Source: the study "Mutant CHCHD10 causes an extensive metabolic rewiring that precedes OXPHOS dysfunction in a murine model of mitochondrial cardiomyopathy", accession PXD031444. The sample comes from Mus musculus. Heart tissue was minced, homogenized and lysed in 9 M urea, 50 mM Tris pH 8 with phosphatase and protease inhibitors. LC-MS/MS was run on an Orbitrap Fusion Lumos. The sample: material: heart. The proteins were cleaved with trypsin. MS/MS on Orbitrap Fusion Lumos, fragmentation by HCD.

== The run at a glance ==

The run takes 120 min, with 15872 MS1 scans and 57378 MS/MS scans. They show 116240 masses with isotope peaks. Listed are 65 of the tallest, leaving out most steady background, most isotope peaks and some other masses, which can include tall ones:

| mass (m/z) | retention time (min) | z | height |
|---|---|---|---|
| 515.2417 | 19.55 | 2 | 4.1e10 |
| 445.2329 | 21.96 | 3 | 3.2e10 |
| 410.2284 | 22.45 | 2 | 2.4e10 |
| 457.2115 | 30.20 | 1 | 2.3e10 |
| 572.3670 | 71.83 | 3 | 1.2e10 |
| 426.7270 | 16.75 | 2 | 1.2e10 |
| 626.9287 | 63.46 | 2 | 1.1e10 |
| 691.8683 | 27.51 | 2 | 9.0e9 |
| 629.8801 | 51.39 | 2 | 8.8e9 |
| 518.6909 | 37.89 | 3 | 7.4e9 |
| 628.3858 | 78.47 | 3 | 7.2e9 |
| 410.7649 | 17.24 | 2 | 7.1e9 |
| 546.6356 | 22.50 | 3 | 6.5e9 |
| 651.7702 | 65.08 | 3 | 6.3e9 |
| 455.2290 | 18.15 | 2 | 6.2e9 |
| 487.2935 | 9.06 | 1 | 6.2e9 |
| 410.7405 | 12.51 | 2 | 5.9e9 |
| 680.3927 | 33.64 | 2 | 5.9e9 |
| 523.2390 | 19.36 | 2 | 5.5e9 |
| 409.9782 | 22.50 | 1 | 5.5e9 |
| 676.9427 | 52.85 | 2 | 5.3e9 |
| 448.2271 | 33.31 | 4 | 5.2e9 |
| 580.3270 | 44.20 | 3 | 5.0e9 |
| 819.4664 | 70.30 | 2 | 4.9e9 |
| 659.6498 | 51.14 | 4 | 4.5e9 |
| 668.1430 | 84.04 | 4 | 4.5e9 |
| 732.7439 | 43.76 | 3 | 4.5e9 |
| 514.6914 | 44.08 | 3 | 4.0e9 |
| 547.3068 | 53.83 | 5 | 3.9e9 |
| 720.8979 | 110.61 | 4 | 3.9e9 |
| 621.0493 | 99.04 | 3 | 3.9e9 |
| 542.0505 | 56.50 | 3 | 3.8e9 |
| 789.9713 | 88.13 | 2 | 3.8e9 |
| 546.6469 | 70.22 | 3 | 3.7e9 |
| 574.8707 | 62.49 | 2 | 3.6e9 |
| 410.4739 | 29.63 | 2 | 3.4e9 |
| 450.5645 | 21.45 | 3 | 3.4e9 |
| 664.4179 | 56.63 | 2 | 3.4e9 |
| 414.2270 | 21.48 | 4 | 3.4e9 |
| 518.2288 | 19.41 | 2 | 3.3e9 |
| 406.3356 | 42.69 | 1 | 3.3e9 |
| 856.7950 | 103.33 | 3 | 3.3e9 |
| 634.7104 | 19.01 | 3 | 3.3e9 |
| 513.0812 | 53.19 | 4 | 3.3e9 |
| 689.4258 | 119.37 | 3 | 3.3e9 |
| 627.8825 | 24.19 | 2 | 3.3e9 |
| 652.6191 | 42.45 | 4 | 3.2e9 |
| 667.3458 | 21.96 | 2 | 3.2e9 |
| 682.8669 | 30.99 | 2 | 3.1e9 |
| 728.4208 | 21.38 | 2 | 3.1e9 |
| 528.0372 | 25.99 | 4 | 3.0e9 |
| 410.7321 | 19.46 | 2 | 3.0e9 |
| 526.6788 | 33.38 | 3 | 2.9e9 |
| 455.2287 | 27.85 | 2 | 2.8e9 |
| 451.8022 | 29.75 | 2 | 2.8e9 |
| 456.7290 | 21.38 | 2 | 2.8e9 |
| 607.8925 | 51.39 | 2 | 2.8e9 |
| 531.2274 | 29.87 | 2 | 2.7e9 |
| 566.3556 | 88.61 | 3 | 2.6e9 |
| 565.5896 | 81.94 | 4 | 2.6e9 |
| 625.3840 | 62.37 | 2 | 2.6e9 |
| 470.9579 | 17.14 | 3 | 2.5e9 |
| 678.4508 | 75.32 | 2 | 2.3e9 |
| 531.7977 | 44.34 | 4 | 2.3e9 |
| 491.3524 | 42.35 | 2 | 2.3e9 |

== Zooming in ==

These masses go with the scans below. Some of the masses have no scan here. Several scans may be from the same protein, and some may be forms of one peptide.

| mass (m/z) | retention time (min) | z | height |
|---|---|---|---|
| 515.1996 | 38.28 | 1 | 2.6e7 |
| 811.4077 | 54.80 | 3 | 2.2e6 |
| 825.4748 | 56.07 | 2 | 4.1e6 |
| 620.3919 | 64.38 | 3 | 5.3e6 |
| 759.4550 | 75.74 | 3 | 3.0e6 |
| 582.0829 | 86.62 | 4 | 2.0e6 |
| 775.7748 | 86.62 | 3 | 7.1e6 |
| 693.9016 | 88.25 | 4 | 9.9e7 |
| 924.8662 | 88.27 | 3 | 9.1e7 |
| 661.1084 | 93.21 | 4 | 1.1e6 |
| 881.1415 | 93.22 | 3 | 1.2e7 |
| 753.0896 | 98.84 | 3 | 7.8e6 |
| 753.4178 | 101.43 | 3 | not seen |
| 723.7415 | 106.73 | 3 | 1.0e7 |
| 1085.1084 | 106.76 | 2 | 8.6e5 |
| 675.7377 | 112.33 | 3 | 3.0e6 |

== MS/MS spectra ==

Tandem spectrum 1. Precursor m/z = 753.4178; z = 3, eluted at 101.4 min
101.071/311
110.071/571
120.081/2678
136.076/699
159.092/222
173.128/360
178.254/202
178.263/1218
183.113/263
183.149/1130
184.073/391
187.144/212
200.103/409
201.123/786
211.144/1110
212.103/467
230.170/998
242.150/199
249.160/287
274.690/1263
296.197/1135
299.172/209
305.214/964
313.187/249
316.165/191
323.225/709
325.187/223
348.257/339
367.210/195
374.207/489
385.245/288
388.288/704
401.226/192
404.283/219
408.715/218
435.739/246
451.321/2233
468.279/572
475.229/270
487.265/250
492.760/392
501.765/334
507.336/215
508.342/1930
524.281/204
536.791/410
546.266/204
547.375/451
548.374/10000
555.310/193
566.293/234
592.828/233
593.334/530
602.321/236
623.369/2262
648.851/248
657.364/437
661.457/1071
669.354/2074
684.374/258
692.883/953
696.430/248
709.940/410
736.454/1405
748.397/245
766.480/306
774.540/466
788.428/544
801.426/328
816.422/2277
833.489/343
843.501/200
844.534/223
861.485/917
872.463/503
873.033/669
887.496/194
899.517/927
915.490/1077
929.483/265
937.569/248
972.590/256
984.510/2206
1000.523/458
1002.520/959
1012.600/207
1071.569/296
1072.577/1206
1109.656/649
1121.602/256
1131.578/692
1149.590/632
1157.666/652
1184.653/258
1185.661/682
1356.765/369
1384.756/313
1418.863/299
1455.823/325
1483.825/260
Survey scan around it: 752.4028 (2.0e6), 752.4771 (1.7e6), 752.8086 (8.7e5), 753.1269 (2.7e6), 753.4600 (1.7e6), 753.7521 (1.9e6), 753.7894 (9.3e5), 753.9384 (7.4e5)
Fragment assignments: y1 +K(+304.21) = 451.321; y2 +G = 508.342; y3 +N(+0.98) = 623.369; y4 +L = 736.454; y5 +Y = 899.517; y6 +L = 1012.600; y7 +P = 1109.656; b1 +(+304.21)-Y = 468.279; b2 +S = 555.310; b3 +N = 669.354; b4 +F = 816.422; b5 +V = 915.490; b6 +S = 1002.520; b7 +F = 1149.590; b6-H2O = 984.510; b7-H2O = 1131.578; a4 = 788.428; a5 = 887.496; a7 = 1121.602; int PLY = 374.207; int PLYLN(+0.98) = 602.321; immonium F = 120.081; immonium Y = 136.076; tag ion = 305.214
Proposed sequence: (+304.21)-YSNFVSFPLYLN(+0.98)GK(+304.21), 0.99
Protein: Heat shock protein 75 kDa, mitochondrial (Trap1, Q9CQN1)

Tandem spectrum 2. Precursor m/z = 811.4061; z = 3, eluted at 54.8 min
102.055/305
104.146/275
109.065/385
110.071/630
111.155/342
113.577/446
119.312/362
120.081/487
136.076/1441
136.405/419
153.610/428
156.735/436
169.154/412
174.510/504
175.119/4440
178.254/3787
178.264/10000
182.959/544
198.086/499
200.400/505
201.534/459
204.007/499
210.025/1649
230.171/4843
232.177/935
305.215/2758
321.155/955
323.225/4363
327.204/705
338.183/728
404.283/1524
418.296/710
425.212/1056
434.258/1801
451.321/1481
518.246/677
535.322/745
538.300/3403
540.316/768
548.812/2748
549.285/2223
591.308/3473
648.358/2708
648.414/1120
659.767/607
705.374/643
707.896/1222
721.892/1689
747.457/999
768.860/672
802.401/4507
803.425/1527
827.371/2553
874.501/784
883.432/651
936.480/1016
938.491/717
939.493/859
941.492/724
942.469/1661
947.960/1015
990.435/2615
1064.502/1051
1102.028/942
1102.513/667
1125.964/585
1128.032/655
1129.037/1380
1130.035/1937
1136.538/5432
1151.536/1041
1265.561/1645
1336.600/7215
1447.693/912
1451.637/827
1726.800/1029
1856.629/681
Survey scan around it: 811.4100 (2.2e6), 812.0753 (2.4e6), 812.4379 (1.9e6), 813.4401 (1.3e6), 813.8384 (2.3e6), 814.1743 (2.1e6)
Fragment assignments: y1 +R = 175.119; y2 +Y = 338.183; y3 +S = 425.212; y4 +L = 538.300; y6 +C(+57.02)E = 827.371; y7 +Y = 990.435; y9 +QF = 1265.561; y10 +A = 1336.600; y11 +D = 1451.637; y12^2 +K(+304.21) = 942.469; b1 +(+304.21)-E = 434.258; b2 +D = 549.285; b4^2 +K(+304.21)D = 548.812; b6^2 +AQ = 648.358; b7^2 +F = 721.892; b8^2 +Y = 803.425; b9^2 +C(+57.02) = 883.432; b10^2 +E = 947.960; y2-NH3 = 321.155; immonium E = 102.055; immonium F = 120.081; immonium Y = 136.076; tag ion = 305.215
Proposed sequence: (+304.21)-EDK(+304.21)DAQFYC(+57.02)ELSYR, 0.99
Protein: Cell surface glycoprotein MUC18 (Mcam, Q8R2Y2)

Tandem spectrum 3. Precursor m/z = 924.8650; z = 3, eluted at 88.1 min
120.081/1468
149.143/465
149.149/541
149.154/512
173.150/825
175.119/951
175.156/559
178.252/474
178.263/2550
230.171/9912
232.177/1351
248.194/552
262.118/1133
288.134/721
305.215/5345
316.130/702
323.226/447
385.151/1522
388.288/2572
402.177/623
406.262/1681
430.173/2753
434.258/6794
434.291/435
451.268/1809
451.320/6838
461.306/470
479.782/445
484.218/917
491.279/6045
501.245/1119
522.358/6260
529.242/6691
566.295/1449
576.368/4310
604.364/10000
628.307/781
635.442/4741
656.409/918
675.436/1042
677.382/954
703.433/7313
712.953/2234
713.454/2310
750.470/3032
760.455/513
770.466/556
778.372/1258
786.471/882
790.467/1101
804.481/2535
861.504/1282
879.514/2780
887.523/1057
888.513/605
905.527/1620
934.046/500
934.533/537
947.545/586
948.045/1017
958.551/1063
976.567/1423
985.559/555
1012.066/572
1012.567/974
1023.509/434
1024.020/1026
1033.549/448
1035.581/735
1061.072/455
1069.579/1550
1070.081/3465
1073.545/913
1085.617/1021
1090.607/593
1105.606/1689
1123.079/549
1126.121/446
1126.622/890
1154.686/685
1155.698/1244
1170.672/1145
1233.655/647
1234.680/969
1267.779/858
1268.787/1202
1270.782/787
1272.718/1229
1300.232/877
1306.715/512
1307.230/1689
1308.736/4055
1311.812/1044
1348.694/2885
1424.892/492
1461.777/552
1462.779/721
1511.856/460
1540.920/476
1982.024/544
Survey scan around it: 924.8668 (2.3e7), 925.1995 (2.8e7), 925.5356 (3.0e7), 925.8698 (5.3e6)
Fragment assignments: y1 +K(+304.21) = 451.320; y2 +A = 522.358; y3 +I = 635.442; y4 +D = 750.470; y5 +E = 879.514; y6 +K(+304.21) = 1311.812; y6^2 = 656.409; y7 +I = 1424.892; y7^2 = 712.953; y8^2 +D = 770.466; y11^2 +AEQ = 934.533; y13^2 +TT = 1035.581; b1 +(+304.21)-E = 434.258; b2 +G = 491.279; b3 +I = 604.364; b4 +V = 703.433; b5 +T = 804.481; b6 +T = 905.527; b7 +A = 976.567; b8 +E = 1105.606; b9 +Q = 1233.655; b10 +D = 1348.694; b11 +I = 1461.777; b12^2 +K(+304.21) = 947.545; b13^2 +E = 1012.066; b14^2 +D = 1069.579; b15^2 +I = 1126.121; y1-NH3 = 434.291; y5-H2O = 861.504; b5-H2O = 786.471; b6-H2O = 887.523; b7-H2O = 958.551; b14-NH3^2 = 1061.072; a1 = 406.262; a3 = 576.368; a4 = 675.436; int K(+304.21)ED = 677.382; int DIK(+304.21)E = 790.467; tag ion = 305.215; y7^2 13C = 713.454; b12^2 13C = 948.045; b13^2 13C = 1012.567; b14^2 13C = 1070.081; b15^2 13C = 1126.622; b11 13C = 1462.779
Proposed sequence: (+304.21)-EGIVTTAEQDIK(+304.21)EDIAK(+304.21), 0.99
Protein: Heat shock protein 75 kDa, mitochondrial (Trap1, Q9CQN1)

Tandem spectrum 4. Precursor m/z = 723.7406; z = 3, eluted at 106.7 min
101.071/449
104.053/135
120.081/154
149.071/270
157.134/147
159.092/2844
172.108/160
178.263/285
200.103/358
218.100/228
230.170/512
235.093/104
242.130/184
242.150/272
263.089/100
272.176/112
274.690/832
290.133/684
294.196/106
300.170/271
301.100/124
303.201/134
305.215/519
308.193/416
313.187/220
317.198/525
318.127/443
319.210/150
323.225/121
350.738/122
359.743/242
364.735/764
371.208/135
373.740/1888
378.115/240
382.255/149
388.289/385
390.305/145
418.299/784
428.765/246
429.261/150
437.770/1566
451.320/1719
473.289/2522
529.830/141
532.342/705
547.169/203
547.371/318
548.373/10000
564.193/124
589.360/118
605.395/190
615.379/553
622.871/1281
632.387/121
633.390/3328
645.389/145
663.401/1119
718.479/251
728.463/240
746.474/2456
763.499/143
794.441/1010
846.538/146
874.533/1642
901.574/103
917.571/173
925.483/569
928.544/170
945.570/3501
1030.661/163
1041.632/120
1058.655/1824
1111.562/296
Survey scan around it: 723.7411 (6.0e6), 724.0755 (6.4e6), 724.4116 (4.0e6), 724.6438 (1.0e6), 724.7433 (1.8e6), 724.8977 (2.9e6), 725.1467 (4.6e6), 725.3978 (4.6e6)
Fragment assignments: y1 +K(+304.21) = 451.320; y2 +P = 548.373; y2^2 = 274.690; y3 +D = 663.401; y4 +M = 794.441; y5 +M = 925.483; y6 +W = 1111.562; b1 +(+304.21)-I = 418.299; b2 +N = 532.342; b3 +T = 633.390; b4 +L = 746.474; b5 +Q = 874.533; b6 +A = 945.570; b7 +I = 1058.655; y3-H2O = 645.389; b3-H2O = 615.379; b4-H2O = 728.463; b6-NH3 = 928.544; b7-NH3 = 1041.632; a1 = 390.305; a3 = 605.395; a4 = 718.479; a5 = 846.538; a6 = 917.571; a7 = 1030.661; int QA-CO = 172.108; int QA = 200.103; int MM-CO = 235.093; int LQ = 242.150; int MM = 263.089; int IW-CO = 272.176; int WM-CO = 290.133; int IW = 300.170; int LQA = 313.187; int WM = 318.127; int AIW = 371.208; int MMD = 378.115; int WMMD = 564.193; immonium Q = 101.071; immonium M = 104.053; immonium W = 159.092; tag ion = 305.215
Proposed sequence: (+304.21)-INTLQAIWMMDPK(+304.21), 0.99
Protein: Heat shock protein 75 kDa, mitochondrial (Trap1, Q9CQN1)

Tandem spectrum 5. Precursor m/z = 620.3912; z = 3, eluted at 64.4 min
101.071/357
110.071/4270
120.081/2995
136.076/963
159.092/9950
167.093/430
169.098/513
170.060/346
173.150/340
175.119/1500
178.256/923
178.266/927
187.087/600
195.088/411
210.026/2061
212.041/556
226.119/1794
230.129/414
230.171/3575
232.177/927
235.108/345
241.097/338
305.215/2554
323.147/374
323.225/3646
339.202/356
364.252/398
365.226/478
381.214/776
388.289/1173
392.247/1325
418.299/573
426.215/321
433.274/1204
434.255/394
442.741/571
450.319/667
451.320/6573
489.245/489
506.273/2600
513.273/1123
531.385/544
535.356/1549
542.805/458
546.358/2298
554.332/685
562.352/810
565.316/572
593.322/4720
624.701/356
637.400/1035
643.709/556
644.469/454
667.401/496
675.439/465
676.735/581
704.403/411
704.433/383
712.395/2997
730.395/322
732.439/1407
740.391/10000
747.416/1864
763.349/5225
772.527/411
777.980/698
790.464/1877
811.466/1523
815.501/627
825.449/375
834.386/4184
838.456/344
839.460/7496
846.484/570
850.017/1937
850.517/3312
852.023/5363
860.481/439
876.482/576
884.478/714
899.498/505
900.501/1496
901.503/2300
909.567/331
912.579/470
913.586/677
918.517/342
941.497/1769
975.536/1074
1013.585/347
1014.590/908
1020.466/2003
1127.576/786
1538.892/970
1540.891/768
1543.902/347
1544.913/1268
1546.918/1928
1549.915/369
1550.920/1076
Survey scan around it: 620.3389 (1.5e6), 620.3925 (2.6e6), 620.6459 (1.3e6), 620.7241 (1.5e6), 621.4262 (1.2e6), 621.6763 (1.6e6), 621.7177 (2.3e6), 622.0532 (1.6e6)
Fragment assignments: y1 +K(+304.21) = 451.320; y2 +W = 637.400; y3^2 +K(+304.21) = 535.356; y5^3 +LD = 433.274; b1 +(+304.21)-S = 392.247; b3 +GL = 562.352; b4 +L = 675.439; b5 +D = 790.464; a1 = 364.252; immonium W = 159.092; tag ion = 305.215
Proposed sequence: (+304.21)-SGLLDK(+304.21)WK(+304.21), 0.99
Protein: Signal peptidase complex subunit 2 (Spcs2, Q9CYN2)

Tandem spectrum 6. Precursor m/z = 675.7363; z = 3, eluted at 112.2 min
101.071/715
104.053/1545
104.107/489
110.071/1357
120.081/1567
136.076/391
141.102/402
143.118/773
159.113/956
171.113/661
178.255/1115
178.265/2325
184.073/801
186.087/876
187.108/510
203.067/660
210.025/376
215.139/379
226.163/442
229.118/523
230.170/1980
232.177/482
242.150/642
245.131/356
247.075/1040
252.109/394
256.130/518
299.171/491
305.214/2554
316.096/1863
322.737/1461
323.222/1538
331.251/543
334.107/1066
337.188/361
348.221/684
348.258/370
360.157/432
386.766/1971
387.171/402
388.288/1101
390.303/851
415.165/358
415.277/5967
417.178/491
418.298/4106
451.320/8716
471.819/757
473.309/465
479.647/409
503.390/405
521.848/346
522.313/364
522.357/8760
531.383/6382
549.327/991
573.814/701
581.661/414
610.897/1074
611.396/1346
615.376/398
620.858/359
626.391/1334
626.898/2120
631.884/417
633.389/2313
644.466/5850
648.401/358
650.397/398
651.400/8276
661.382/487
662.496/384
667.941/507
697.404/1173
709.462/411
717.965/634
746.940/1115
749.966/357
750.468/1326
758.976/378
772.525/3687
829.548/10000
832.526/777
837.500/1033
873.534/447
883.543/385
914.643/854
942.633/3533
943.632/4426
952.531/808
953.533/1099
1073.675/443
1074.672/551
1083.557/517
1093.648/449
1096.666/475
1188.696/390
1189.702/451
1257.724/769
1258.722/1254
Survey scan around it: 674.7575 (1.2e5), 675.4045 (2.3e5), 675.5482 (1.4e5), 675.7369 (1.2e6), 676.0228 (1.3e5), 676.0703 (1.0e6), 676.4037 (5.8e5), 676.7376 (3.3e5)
Fragment assignments: y1 +K(+304.21) = 451.320; y1^2 = 226.163; y2 +A = 522.357; y3 +E = 651.400; y4 +V = 750.468; y5 +S = 837.500; y6 +D = 952.531; b1 +(+304.21)-L = 418.298; b2 +L = 531.383; b3 +L = 644.466; b4 +Q = 772.525; b5 +G = 829.548; b6 +L = 942.633; b7 +M = 1073.675; b8 +D = 1188.696; y3-H2O = 633.389; b9-H2O = 1257.724; a1 = 390.303; a2 = 503.390; int GL-CO = 143.118; int SV-CO = 159.113; int GL = 171.113; int QG = 186.087; int SV = 187.108; int DS = 203.067; int VE = 229.118; int LQ = 242.150; int LM = 245.131; int MD = 247.075; int LQG = 299.171; int MDS-H2O = 316.096; int MDS = 334.107; int LMD = 360.157; int GLMD = 417.178; immonium Q = 101.071; immonium M = 104.053; tag ion = 305.214; b7 13C = 1074.672; b8 13C = 1189.702
Proposed sequence: (+304.21)-LLLQGLMDSVEAK(+304.21), 0.99
Protein: Proteasome adapter and scaffold protein ECM29 (Ecpas, Q6PDI5)

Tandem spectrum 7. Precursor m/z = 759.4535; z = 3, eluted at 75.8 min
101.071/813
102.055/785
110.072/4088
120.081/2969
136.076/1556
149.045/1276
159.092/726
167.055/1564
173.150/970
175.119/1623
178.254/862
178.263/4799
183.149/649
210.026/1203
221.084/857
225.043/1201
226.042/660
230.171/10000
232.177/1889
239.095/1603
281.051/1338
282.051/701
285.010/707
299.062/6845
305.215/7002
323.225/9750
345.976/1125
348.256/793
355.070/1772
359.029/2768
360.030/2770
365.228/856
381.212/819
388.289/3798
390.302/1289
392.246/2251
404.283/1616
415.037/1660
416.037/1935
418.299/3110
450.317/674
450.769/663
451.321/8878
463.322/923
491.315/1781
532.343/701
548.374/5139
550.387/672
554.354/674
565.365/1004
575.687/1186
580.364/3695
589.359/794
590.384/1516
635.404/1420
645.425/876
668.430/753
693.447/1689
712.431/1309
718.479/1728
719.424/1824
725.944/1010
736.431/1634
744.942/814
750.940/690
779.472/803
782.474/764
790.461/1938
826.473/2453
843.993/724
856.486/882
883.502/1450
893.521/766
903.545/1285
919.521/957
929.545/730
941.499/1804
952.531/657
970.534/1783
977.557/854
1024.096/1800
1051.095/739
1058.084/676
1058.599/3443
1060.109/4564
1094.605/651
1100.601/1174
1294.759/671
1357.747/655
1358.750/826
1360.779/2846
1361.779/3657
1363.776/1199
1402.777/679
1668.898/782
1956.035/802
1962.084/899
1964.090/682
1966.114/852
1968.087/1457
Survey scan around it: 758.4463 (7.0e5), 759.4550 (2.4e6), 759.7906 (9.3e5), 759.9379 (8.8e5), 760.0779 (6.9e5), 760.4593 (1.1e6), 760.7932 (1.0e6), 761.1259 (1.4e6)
Fragment assignments: y1 +K(+304.21) = 451.321; y2 +N = 565.365; y3 +F = 712.431; y4 +N = 826.473; y5 +D = 941.499; y8^2 +ALK(+304.21) = 779.472; y9^2 +E = 843.993; y10^2 +V = 893.521; b1 +(+304.21)-S = 392.246; b2 +V = 491.315; b3 +V = 590.384; b4 +E = 719.424; b5 +A = 790.461; b6 +L = 903.545; b7^2 +K(+304.21) = 668.430; b8^2 +D = 725.944; b10^2 +NF = 856.486; a2 = 463.322; immonium E = 102.055; immonium F = 120.081; tag ion = 305.215
Proposed sequence: (+304.21)-SVVEALK(+304.21)DNFNK(+304.21), 0.99
Protein: Ribosome-recycling factor, mitochondrial (Mrrf, Q9D6S7)

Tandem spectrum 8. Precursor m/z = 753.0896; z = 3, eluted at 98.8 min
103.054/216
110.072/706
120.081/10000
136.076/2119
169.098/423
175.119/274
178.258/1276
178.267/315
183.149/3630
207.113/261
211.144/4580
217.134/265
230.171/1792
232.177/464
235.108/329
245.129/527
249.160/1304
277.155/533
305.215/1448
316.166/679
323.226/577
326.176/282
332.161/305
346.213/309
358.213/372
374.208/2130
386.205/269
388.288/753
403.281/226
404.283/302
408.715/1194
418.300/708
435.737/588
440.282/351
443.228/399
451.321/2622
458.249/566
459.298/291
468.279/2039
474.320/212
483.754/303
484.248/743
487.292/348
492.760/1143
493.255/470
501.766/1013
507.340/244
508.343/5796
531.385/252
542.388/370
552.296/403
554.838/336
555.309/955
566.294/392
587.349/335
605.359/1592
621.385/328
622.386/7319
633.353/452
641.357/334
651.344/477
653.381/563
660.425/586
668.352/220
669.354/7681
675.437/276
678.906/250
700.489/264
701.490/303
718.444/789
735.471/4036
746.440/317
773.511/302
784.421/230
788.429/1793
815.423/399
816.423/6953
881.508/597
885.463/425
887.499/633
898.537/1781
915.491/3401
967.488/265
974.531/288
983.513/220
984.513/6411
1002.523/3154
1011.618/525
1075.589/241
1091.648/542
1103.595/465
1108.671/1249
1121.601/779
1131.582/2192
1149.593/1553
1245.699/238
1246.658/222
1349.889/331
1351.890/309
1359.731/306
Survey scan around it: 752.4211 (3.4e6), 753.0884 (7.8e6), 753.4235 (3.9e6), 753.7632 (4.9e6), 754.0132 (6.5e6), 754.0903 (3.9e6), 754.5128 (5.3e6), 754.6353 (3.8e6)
Relative to scan 1, this peptide measures about 0.98 Da lighter. The peaks in common include scan 1's b2, b3, b4, b5, b6, b7, y1 and y2. Shifted by that mass: that scan's y3 to 622.386, y4 to 735.471, y5 to 898.537, y6 to 1011.618, y7 to 1108.671.
Fragment assignments: y1 +K(+304.21) = 451.321; y2 +G = 508.343; y3 +N = 622.386; y4 +L = 735.471; y5 +Y = 898.537; y6 +L = 1011.618; y7 +P = 1108.671; y7^2 = 554.838; b1 +(+304.21)-Y = 468.279; b2 +S = 555.309; b3 +N = 669.354; b4 +F = 816.423; b5 +V = 915.491; b6 +S = 1002.523; b7 +F = 1149.593; b9 +PL = 1359.731; y3-NH3 = 605.359; y4-NH3 = 718.444; y5-NH3 = 881.508; y7-NH3 = 1091.648; b3-H2O = 651.344; b6-H2O = 984.513; b7-H2O = 1131.582; a1 = 440.282; a3 = 641.357; a4 = 788.429; a5 = 887.499; a6 = 974.531; a7 = 1121.601; int PL-CO = 183.149; int SF-CO = 207.113; int PL = 211.144; int FP-CO = 217.134; int SF = 235.108; int FP = 245.129; int LY-CO = 249.160; int LY = 277.155; int SFP = 332.161; int FPL = 358.213; int PLY = 374.208; int PLYL = 487.292; immonium F = 120.081; immonium Y = 136.076; tag ion = 305.215
Proposed sequence: (+304.21)-YSNFVSFPLYLNGK(+304.21), 0.99
Protein: Heat shock protein 75 kDa, mitochondrial (Trap1, Q9CQN1)

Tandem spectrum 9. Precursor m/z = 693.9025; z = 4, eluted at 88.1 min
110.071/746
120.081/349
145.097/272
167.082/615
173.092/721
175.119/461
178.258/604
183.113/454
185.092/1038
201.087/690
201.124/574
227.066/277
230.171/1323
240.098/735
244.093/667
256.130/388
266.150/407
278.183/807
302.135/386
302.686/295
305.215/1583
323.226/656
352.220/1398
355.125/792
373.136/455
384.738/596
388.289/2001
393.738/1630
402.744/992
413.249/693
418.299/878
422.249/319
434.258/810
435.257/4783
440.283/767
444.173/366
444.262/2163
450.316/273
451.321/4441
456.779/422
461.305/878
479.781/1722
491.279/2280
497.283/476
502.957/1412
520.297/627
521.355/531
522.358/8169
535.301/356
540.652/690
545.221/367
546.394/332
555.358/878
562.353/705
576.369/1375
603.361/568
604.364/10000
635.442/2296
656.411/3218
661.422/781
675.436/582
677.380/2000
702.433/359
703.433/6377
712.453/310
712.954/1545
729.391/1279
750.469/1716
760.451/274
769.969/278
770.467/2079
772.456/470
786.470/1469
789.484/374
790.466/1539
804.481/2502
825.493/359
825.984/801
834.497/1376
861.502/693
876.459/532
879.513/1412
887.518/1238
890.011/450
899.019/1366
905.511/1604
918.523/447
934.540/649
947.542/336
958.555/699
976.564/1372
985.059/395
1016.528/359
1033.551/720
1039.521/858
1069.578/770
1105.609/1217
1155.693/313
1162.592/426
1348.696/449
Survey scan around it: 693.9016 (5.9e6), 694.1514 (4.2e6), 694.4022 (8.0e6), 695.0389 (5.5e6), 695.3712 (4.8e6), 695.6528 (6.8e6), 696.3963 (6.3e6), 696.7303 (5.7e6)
Same neutral mass as scan 3, in a different charge state and at about the same time. Recurring here: that scan's y2, y3, y4, y5, y6^2, y7^2, y8^2 and y11^2.
Fragment assignments: y1 +K(+304.21) = 451.321; y2 +A = 522.358; y3 +I = 635.442; y4 +D = 750.469; y5 +E = 879.513; y6^2 +K(+304.21) = 656.411; y7^2 +I = 712.954; y8^2 +D = 770.467; y9^2 +Q = 834.497; y10^2 +E = 899.019; y11^2 +A = 934.540; y12^2 +T = 985.059; b1 +(+304.21)-E = 434.258; b2 +G = 491.279; b3 +I = 604.364; b4 +V = 703.433; b5 +T = 804.481; b7 +TA = 976.564; b8 +E = 1105.609; b10 +QD = 1348.696; b12^2 +IK(+304.21) = 947.542; b14^2 +ED = 1069.578; y5-H2O = 861.502; y9-H2O^2 = 825.493; y9-NH3^2 = 825.984; y10-H2O^2 = 890.011; b5-H2O = 786.470; b6-H2O = 887.518; b7-H2O = 958.555; a3 = 576.369; a4 = 675.436; int TA-CO = 145.097; int TA = 173.092; int VT-H2O = 183.113; int AE = 201.087; int VT = 201.124; int QD = 244.093; int TAE = 302.135; int EQD-H2O = 355.125; int EQD = 373.136; int AEQD = 444.173; int IK(+304.21) = 546.394; int K(+304.21)E = 562.353; int DIK(+304.21) = 661.422; int K(+304.21)ED = 677.380; int QDIK(+304.21) = 789.484; int DIK(+304.21)E = 790.466; tag ion = 305.215
Proposed sequence: (+304.21)-EGIVTTAEQDIK(+304.21)EDIAK(+304.21), 0.99
Protein: Heat shock protein 75 kDa, mitochondrial (Trap1, Q9CQN1)

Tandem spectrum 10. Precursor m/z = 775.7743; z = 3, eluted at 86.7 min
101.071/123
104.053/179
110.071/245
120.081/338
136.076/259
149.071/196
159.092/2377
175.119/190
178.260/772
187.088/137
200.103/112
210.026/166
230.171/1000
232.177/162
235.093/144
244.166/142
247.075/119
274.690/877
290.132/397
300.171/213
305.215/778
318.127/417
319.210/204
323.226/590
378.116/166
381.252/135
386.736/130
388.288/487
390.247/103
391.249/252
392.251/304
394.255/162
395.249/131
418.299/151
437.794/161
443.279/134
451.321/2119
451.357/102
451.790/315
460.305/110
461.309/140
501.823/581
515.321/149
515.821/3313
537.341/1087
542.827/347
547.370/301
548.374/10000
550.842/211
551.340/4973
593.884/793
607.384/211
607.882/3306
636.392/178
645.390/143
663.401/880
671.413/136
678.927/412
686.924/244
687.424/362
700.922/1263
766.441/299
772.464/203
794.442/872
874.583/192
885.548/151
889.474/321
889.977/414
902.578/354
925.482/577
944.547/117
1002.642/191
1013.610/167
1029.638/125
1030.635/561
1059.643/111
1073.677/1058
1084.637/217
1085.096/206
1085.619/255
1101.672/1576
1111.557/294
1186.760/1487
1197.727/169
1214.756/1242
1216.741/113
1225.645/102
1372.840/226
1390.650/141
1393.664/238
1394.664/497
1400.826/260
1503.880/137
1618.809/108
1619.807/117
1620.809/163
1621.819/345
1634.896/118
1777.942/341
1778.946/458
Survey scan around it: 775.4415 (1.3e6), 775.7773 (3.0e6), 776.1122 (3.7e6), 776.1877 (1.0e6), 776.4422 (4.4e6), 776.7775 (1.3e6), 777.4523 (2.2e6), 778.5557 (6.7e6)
Compared with scan 4, this peptide measures about 156.10 Da heavier. Shared peaks include scan 4's y1, y2, y2^2, y3, y4, y5 and y6. Shifted by that mass: that scan's b4 to 902.578 (b5 here), b5 to 1030.635 (b6 here), b6 to 1101.672 (b7 here), b7 to 1214.756 (b8 here).
Fragment assignments: y1 +K(+304.21) = 451.321; y2 +P = 548.374; y2^2 = 274.690; y3 +D = 663.401; y4 +M = 794.442; y5 +M = 925.482; y6 +W = 1111.557; b4^2 = 395.249; b5 +L = 902.578; b5^2 = 451.790; b6 +Q = 1030.635; b6^2 = 515.821; b7 +A = 1101.672; b7^2 = 551.340; b8 +I = 1214.756; b8^2 = 607.882; b9 +W = 1400.826; b9^2 = 700.922; b10^2 +M = 766.441; b12 +MD = 1777.942; b12^2 = 889.474; y3-H2O = 645.390; b3-NH3 = 671.413; b4-NH3 = 772.464; b4-NH3^2 = 386.736; b5-NH3 = 885.548; b5-NH3^2 = 443.279; b6-NH3 = 1013.610; b7-NH3 = 1084.637; b7-NH3^2 = 542.827; b8-NH3 = 1197.727; a5 = 874.583; a6 = 1002.642; a7 = 1073.677; a8 = 1186.760; a9 = 1372.840; int QA = 200.103; int MD = 247.075; int WM-CO = 290.132; int IW = 300.171; int WM = 318.127; int MMD = 378.116; immonium Q = 101.071; immonium M = 104.053; immonium W = 159.092; tag ion = 305.215; b12^2 13C = 889.977; b12 13C = 1778.946
Proposed sequence: (+304.21)-RINTLQAIWMMDPK(+304.21), 0.99
Protein: Heat shock protein 75 kDa, mitochondrial (Trap1, Q9CQN1)

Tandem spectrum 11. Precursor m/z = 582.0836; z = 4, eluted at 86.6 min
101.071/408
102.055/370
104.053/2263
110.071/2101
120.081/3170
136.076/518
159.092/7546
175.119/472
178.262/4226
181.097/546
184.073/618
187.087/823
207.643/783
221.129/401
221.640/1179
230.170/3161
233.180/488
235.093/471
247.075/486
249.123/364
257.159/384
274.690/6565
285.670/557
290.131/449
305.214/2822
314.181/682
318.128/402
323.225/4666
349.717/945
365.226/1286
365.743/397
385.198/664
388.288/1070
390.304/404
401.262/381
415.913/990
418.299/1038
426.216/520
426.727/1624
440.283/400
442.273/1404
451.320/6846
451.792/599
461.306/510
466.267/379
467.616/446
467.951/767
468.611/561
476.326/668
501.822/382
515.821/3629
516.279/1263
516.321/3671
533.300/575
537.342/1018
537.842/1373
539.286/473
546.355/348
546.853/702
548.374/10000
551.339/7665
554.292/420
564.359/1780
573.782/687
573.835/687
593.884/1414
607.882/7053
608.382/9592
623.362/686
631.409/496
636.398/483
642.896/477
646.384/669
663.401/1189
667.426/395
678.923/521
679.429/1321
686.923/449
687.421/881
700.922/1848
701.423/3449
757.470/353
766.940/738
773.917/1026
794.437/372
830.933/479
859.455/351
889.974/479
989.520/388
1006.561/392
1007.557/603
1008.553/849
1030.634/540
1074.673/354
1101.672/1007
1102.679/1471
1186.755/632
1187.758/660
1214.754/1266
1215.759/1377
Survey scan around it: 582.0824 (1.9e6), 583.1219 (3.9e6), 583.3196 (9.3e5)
The same neutral mass as scan 10, at another charge and at about the same time. The peaks in common include that scan's b8, b8^2, b9^2, y1, y2, y2^2, y3 and y4.
Fragment assignments: y1 +K(+304.21) = 451.320; y2 +P = 548.374; y2^2 = 274.690; y3 +D = 663.401; y4 +M = 794.437; b5^2 = 451.792; b6 +Q = 1030.634; b6^2 = 515.821; b7 +A = 1101.672; b7^2 = 551.339; b8 +I = 1214.754; b8^2 = 607.882; b9^2 +W = 700.922; a8 = 1186.755; immonium Q = 101.071; immonium M = 104.053; immonium W = 159.092; tag ion = 305.214; b6^2 13C = 516.321; b8^2 13C = 608.382; a8 13C = 1187.758; b8 13C = 1215.759
Proposed sequence: (+304.21)-RINTLQAIWMMDPK(+304.21), 0.98
Protein: Heat shock protein 75 kDa, mitochondrial (Trap1, Q9CQN1)

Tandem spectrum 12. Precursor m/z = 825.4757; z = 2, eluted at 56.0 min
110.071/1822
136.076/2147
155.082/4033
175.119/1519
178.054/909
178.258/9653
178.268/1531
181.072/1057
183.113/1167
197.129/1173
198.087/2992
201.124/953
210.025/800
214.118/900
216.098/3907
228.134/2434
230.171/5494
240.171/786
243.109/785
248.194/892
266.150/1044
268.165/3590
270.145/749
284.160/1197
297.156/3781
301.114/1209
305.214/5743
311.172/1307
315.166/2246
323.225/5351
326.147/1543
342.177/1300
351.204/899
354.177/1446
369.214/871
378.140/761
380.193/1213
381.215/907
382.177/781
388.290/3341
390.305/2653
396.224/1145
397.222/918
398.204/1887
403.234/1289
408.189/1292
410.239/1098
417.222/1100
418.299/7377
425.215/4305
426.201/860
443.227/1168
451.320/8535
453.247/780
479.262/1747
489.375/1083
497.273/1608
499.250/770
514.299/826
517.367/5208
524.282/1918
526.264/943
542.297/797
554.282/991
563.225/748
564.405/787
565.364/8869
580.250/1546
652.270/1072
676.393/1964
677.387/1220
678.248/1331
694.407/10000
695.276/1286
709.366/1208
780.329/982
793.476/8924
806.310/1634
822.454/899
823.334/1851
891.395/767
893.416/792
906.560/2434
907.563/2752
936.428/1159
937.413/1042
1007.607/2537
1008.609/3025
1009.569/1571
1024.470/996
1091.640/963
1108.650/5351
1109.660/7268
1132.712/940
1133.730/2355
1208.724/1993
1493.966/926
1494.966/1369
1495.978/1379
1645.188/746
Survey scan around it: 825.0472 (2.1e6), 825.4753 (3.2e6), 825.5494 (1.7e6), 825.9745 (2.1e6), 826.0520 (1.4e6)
Fragment assignments: y1 +K(+304.21) = 451.320; y2 +N = 565.364; y3 +E = 694.407; y4 +V = 793.476; y5 +L = 906.560; y6 +T = 1007.607; y7 +T = 1108.650; b3 +AGV = 228.134; b4 +N = 342.177; b5 +T = 443.227; b6 +V = 542.297; y3-H2O = 676.393; y3-NH3 = 677.387; b5-H2O = 425.215; b5-NH3 = 426.201; b6-H2O = 524.282; a6 = 514.299; int VNT-H2O = 297.156; int VNT = 315.166; tag ion = 305.214; y5 13C = 907.563; y6 13C = 1008.609; y7 13C = 1109.660
Proposed sequence: AGVNTVTTLVENK(+304.21), 0.99
Protein: Large ribosomal subunit protein eL8 (Rpl7a, P12970)

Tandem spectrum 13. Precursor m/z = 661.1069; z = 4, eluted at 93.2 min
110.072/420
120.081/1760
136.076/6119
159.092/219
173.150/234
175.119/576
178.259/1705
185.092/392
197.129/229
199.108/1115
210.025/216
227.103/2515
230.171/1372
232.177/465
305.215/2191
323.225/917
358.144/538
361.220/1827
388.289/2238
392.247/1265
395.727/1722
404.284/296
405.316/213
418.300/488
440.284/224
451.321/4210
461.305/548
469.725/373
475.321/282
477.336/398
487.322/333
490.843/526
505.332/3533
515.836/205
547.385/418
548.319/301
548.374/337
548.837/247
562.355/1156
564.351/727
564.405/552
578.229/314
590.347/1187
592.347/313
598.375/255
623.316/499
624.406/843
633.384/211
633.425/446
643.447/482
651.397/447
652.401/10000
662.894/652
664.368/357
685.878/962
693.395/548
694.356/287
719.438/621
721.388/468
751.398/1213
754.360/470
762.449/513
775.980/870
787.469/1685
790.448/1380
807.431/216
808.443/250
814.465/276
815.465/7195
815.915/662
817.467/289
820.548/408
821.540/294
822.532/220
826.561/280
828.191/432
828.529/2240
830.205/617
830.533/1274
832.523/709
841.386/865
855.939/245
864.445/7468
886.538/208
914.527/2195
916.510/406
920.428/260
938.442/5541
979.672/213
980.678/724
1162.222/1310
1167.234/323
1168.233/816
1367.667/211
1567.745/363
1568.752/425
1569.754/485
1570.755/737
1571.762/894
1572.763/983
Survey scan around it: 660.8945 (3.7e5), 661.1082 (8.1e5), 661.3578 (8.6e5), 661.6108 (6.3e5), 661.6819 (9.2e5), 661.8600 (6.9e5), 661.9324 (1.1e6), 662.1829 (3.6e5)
Fragment assignments: y1 +R = 175.119; y3 +VS = 361.220; y5 +FD = 623.316; y6 +M = 754.360; y7 +S = 841.386; y8 +P = 938.442; y8^2 = 469.725; y9^2 +K(+304.21) = 685.878; y10^2 +M = 751.398; y11^2 +E = 815.915; y12^2 +P = 864.445; b1 +(+304.21)-S = 392.247; b2 +I = 505.332; b3 +F = 652.401; b4 +Y = 815.465; b5 +V = 914.527; y8-H2O = 920.428; y12-NH3^2 = 855.939; b2-H2O = 487.322; a2 = 477.336; a3 = 624.406; a4 = 787.469; a5 = 886.538; int PS = 185.092; int VP = 197.129; int PE-CO = 199.108; int PE = 227.103; int PEM = 358.144; int MK(+304.21) = 564.351; int PSMFD = 578.229; int EMK(+304.21) = 693.395; int PEMK(+304.21) = 790.448; immonium F = 120.081; immonium Y = 136.076; tag ion = 305.215
Proposed sequence: (+304.21)-SIFYVPEMK(+304.21)PSMFDVSR, 0.99
Protein: Heat shock protein 75 kDa, mitochondrial (Trap1, Q9CQN1)

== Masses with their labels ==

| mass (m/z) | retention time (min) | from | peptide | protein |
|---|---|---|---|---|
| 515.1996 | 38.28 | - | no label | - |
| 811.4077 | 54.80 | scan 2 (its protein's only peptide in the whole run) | (+304.21)-EDK(+304.21)DAQFYC(+57.02)ELSYR | Mcam (rests on one peptide) |
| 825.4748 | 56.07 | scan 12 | AGVNTVTTLVENK(+304.21) | Rpl7a |
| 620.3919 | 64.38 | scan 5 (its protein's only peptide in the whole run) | (+304.21)-SGLLDK(+304.21)WK(+304.21) | Spcs2 (rests on one peptide) |
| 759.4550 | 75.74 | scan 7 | (+304.21)-SVVEALK(+304.21)DNFNK(+304.21) | Mrrf |
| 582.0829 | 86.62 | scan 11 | (+304.21)-RINTLQAIWMMDPK(+304.21) | Trap1 |
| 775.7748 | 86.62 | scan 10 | (+304.21)-RINTLQAIWMMDPK(+304.21) | Trap1 |
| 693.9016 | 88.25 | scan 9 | (+304.21)-EGIVTTAEQDIK(+304.21)EDIAK(+304.21) | Trap1 |
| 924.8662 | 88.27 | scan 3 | (+304.21)-EGIVTTAEQDIK(+304.21)EDIAK(+304.21) | Trap1 |
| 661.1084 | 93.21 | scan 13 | (+304.21)-SIFYVPEMK(+304.21)PSMFDVSR | Trap1 |
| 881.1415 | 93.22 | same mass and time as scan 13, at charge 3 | (+304.21)-SIFYVPEMK(+304.21)PSMFDVSR | Trap1 |
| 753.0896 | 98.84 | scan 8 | (+304.21)-YSNFVSFPLYLNGK(+304.21) | Trap1 |
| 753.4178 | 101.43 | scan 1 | (+304.21)-YSNFVSFPLYLN(+0.98)GK(+304.21) | Trap1 |
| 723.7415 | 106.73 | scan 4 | (+304.21)-INTLQAIWMMDPK(+304.21) | Trap1 |
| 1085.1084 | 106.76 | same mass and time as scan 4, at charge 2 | (+304.21)-INTLQAIWMMDPK(+304.21) | Trap1 |
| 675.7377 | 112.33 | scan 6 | (+304.21)-LLLQGLMDSVEAK(+304.21) | Ecpas |

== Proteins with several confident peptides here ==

- Scans 1, 3, 4, 8, 9, 10, 11 and 13: 5 peptides of Heat shock protein 75 kDa, mitochondrial (Trap1, Q9CQN1). These scans cover residues 279-306, 343-359 and 452-468 of its 706 residues.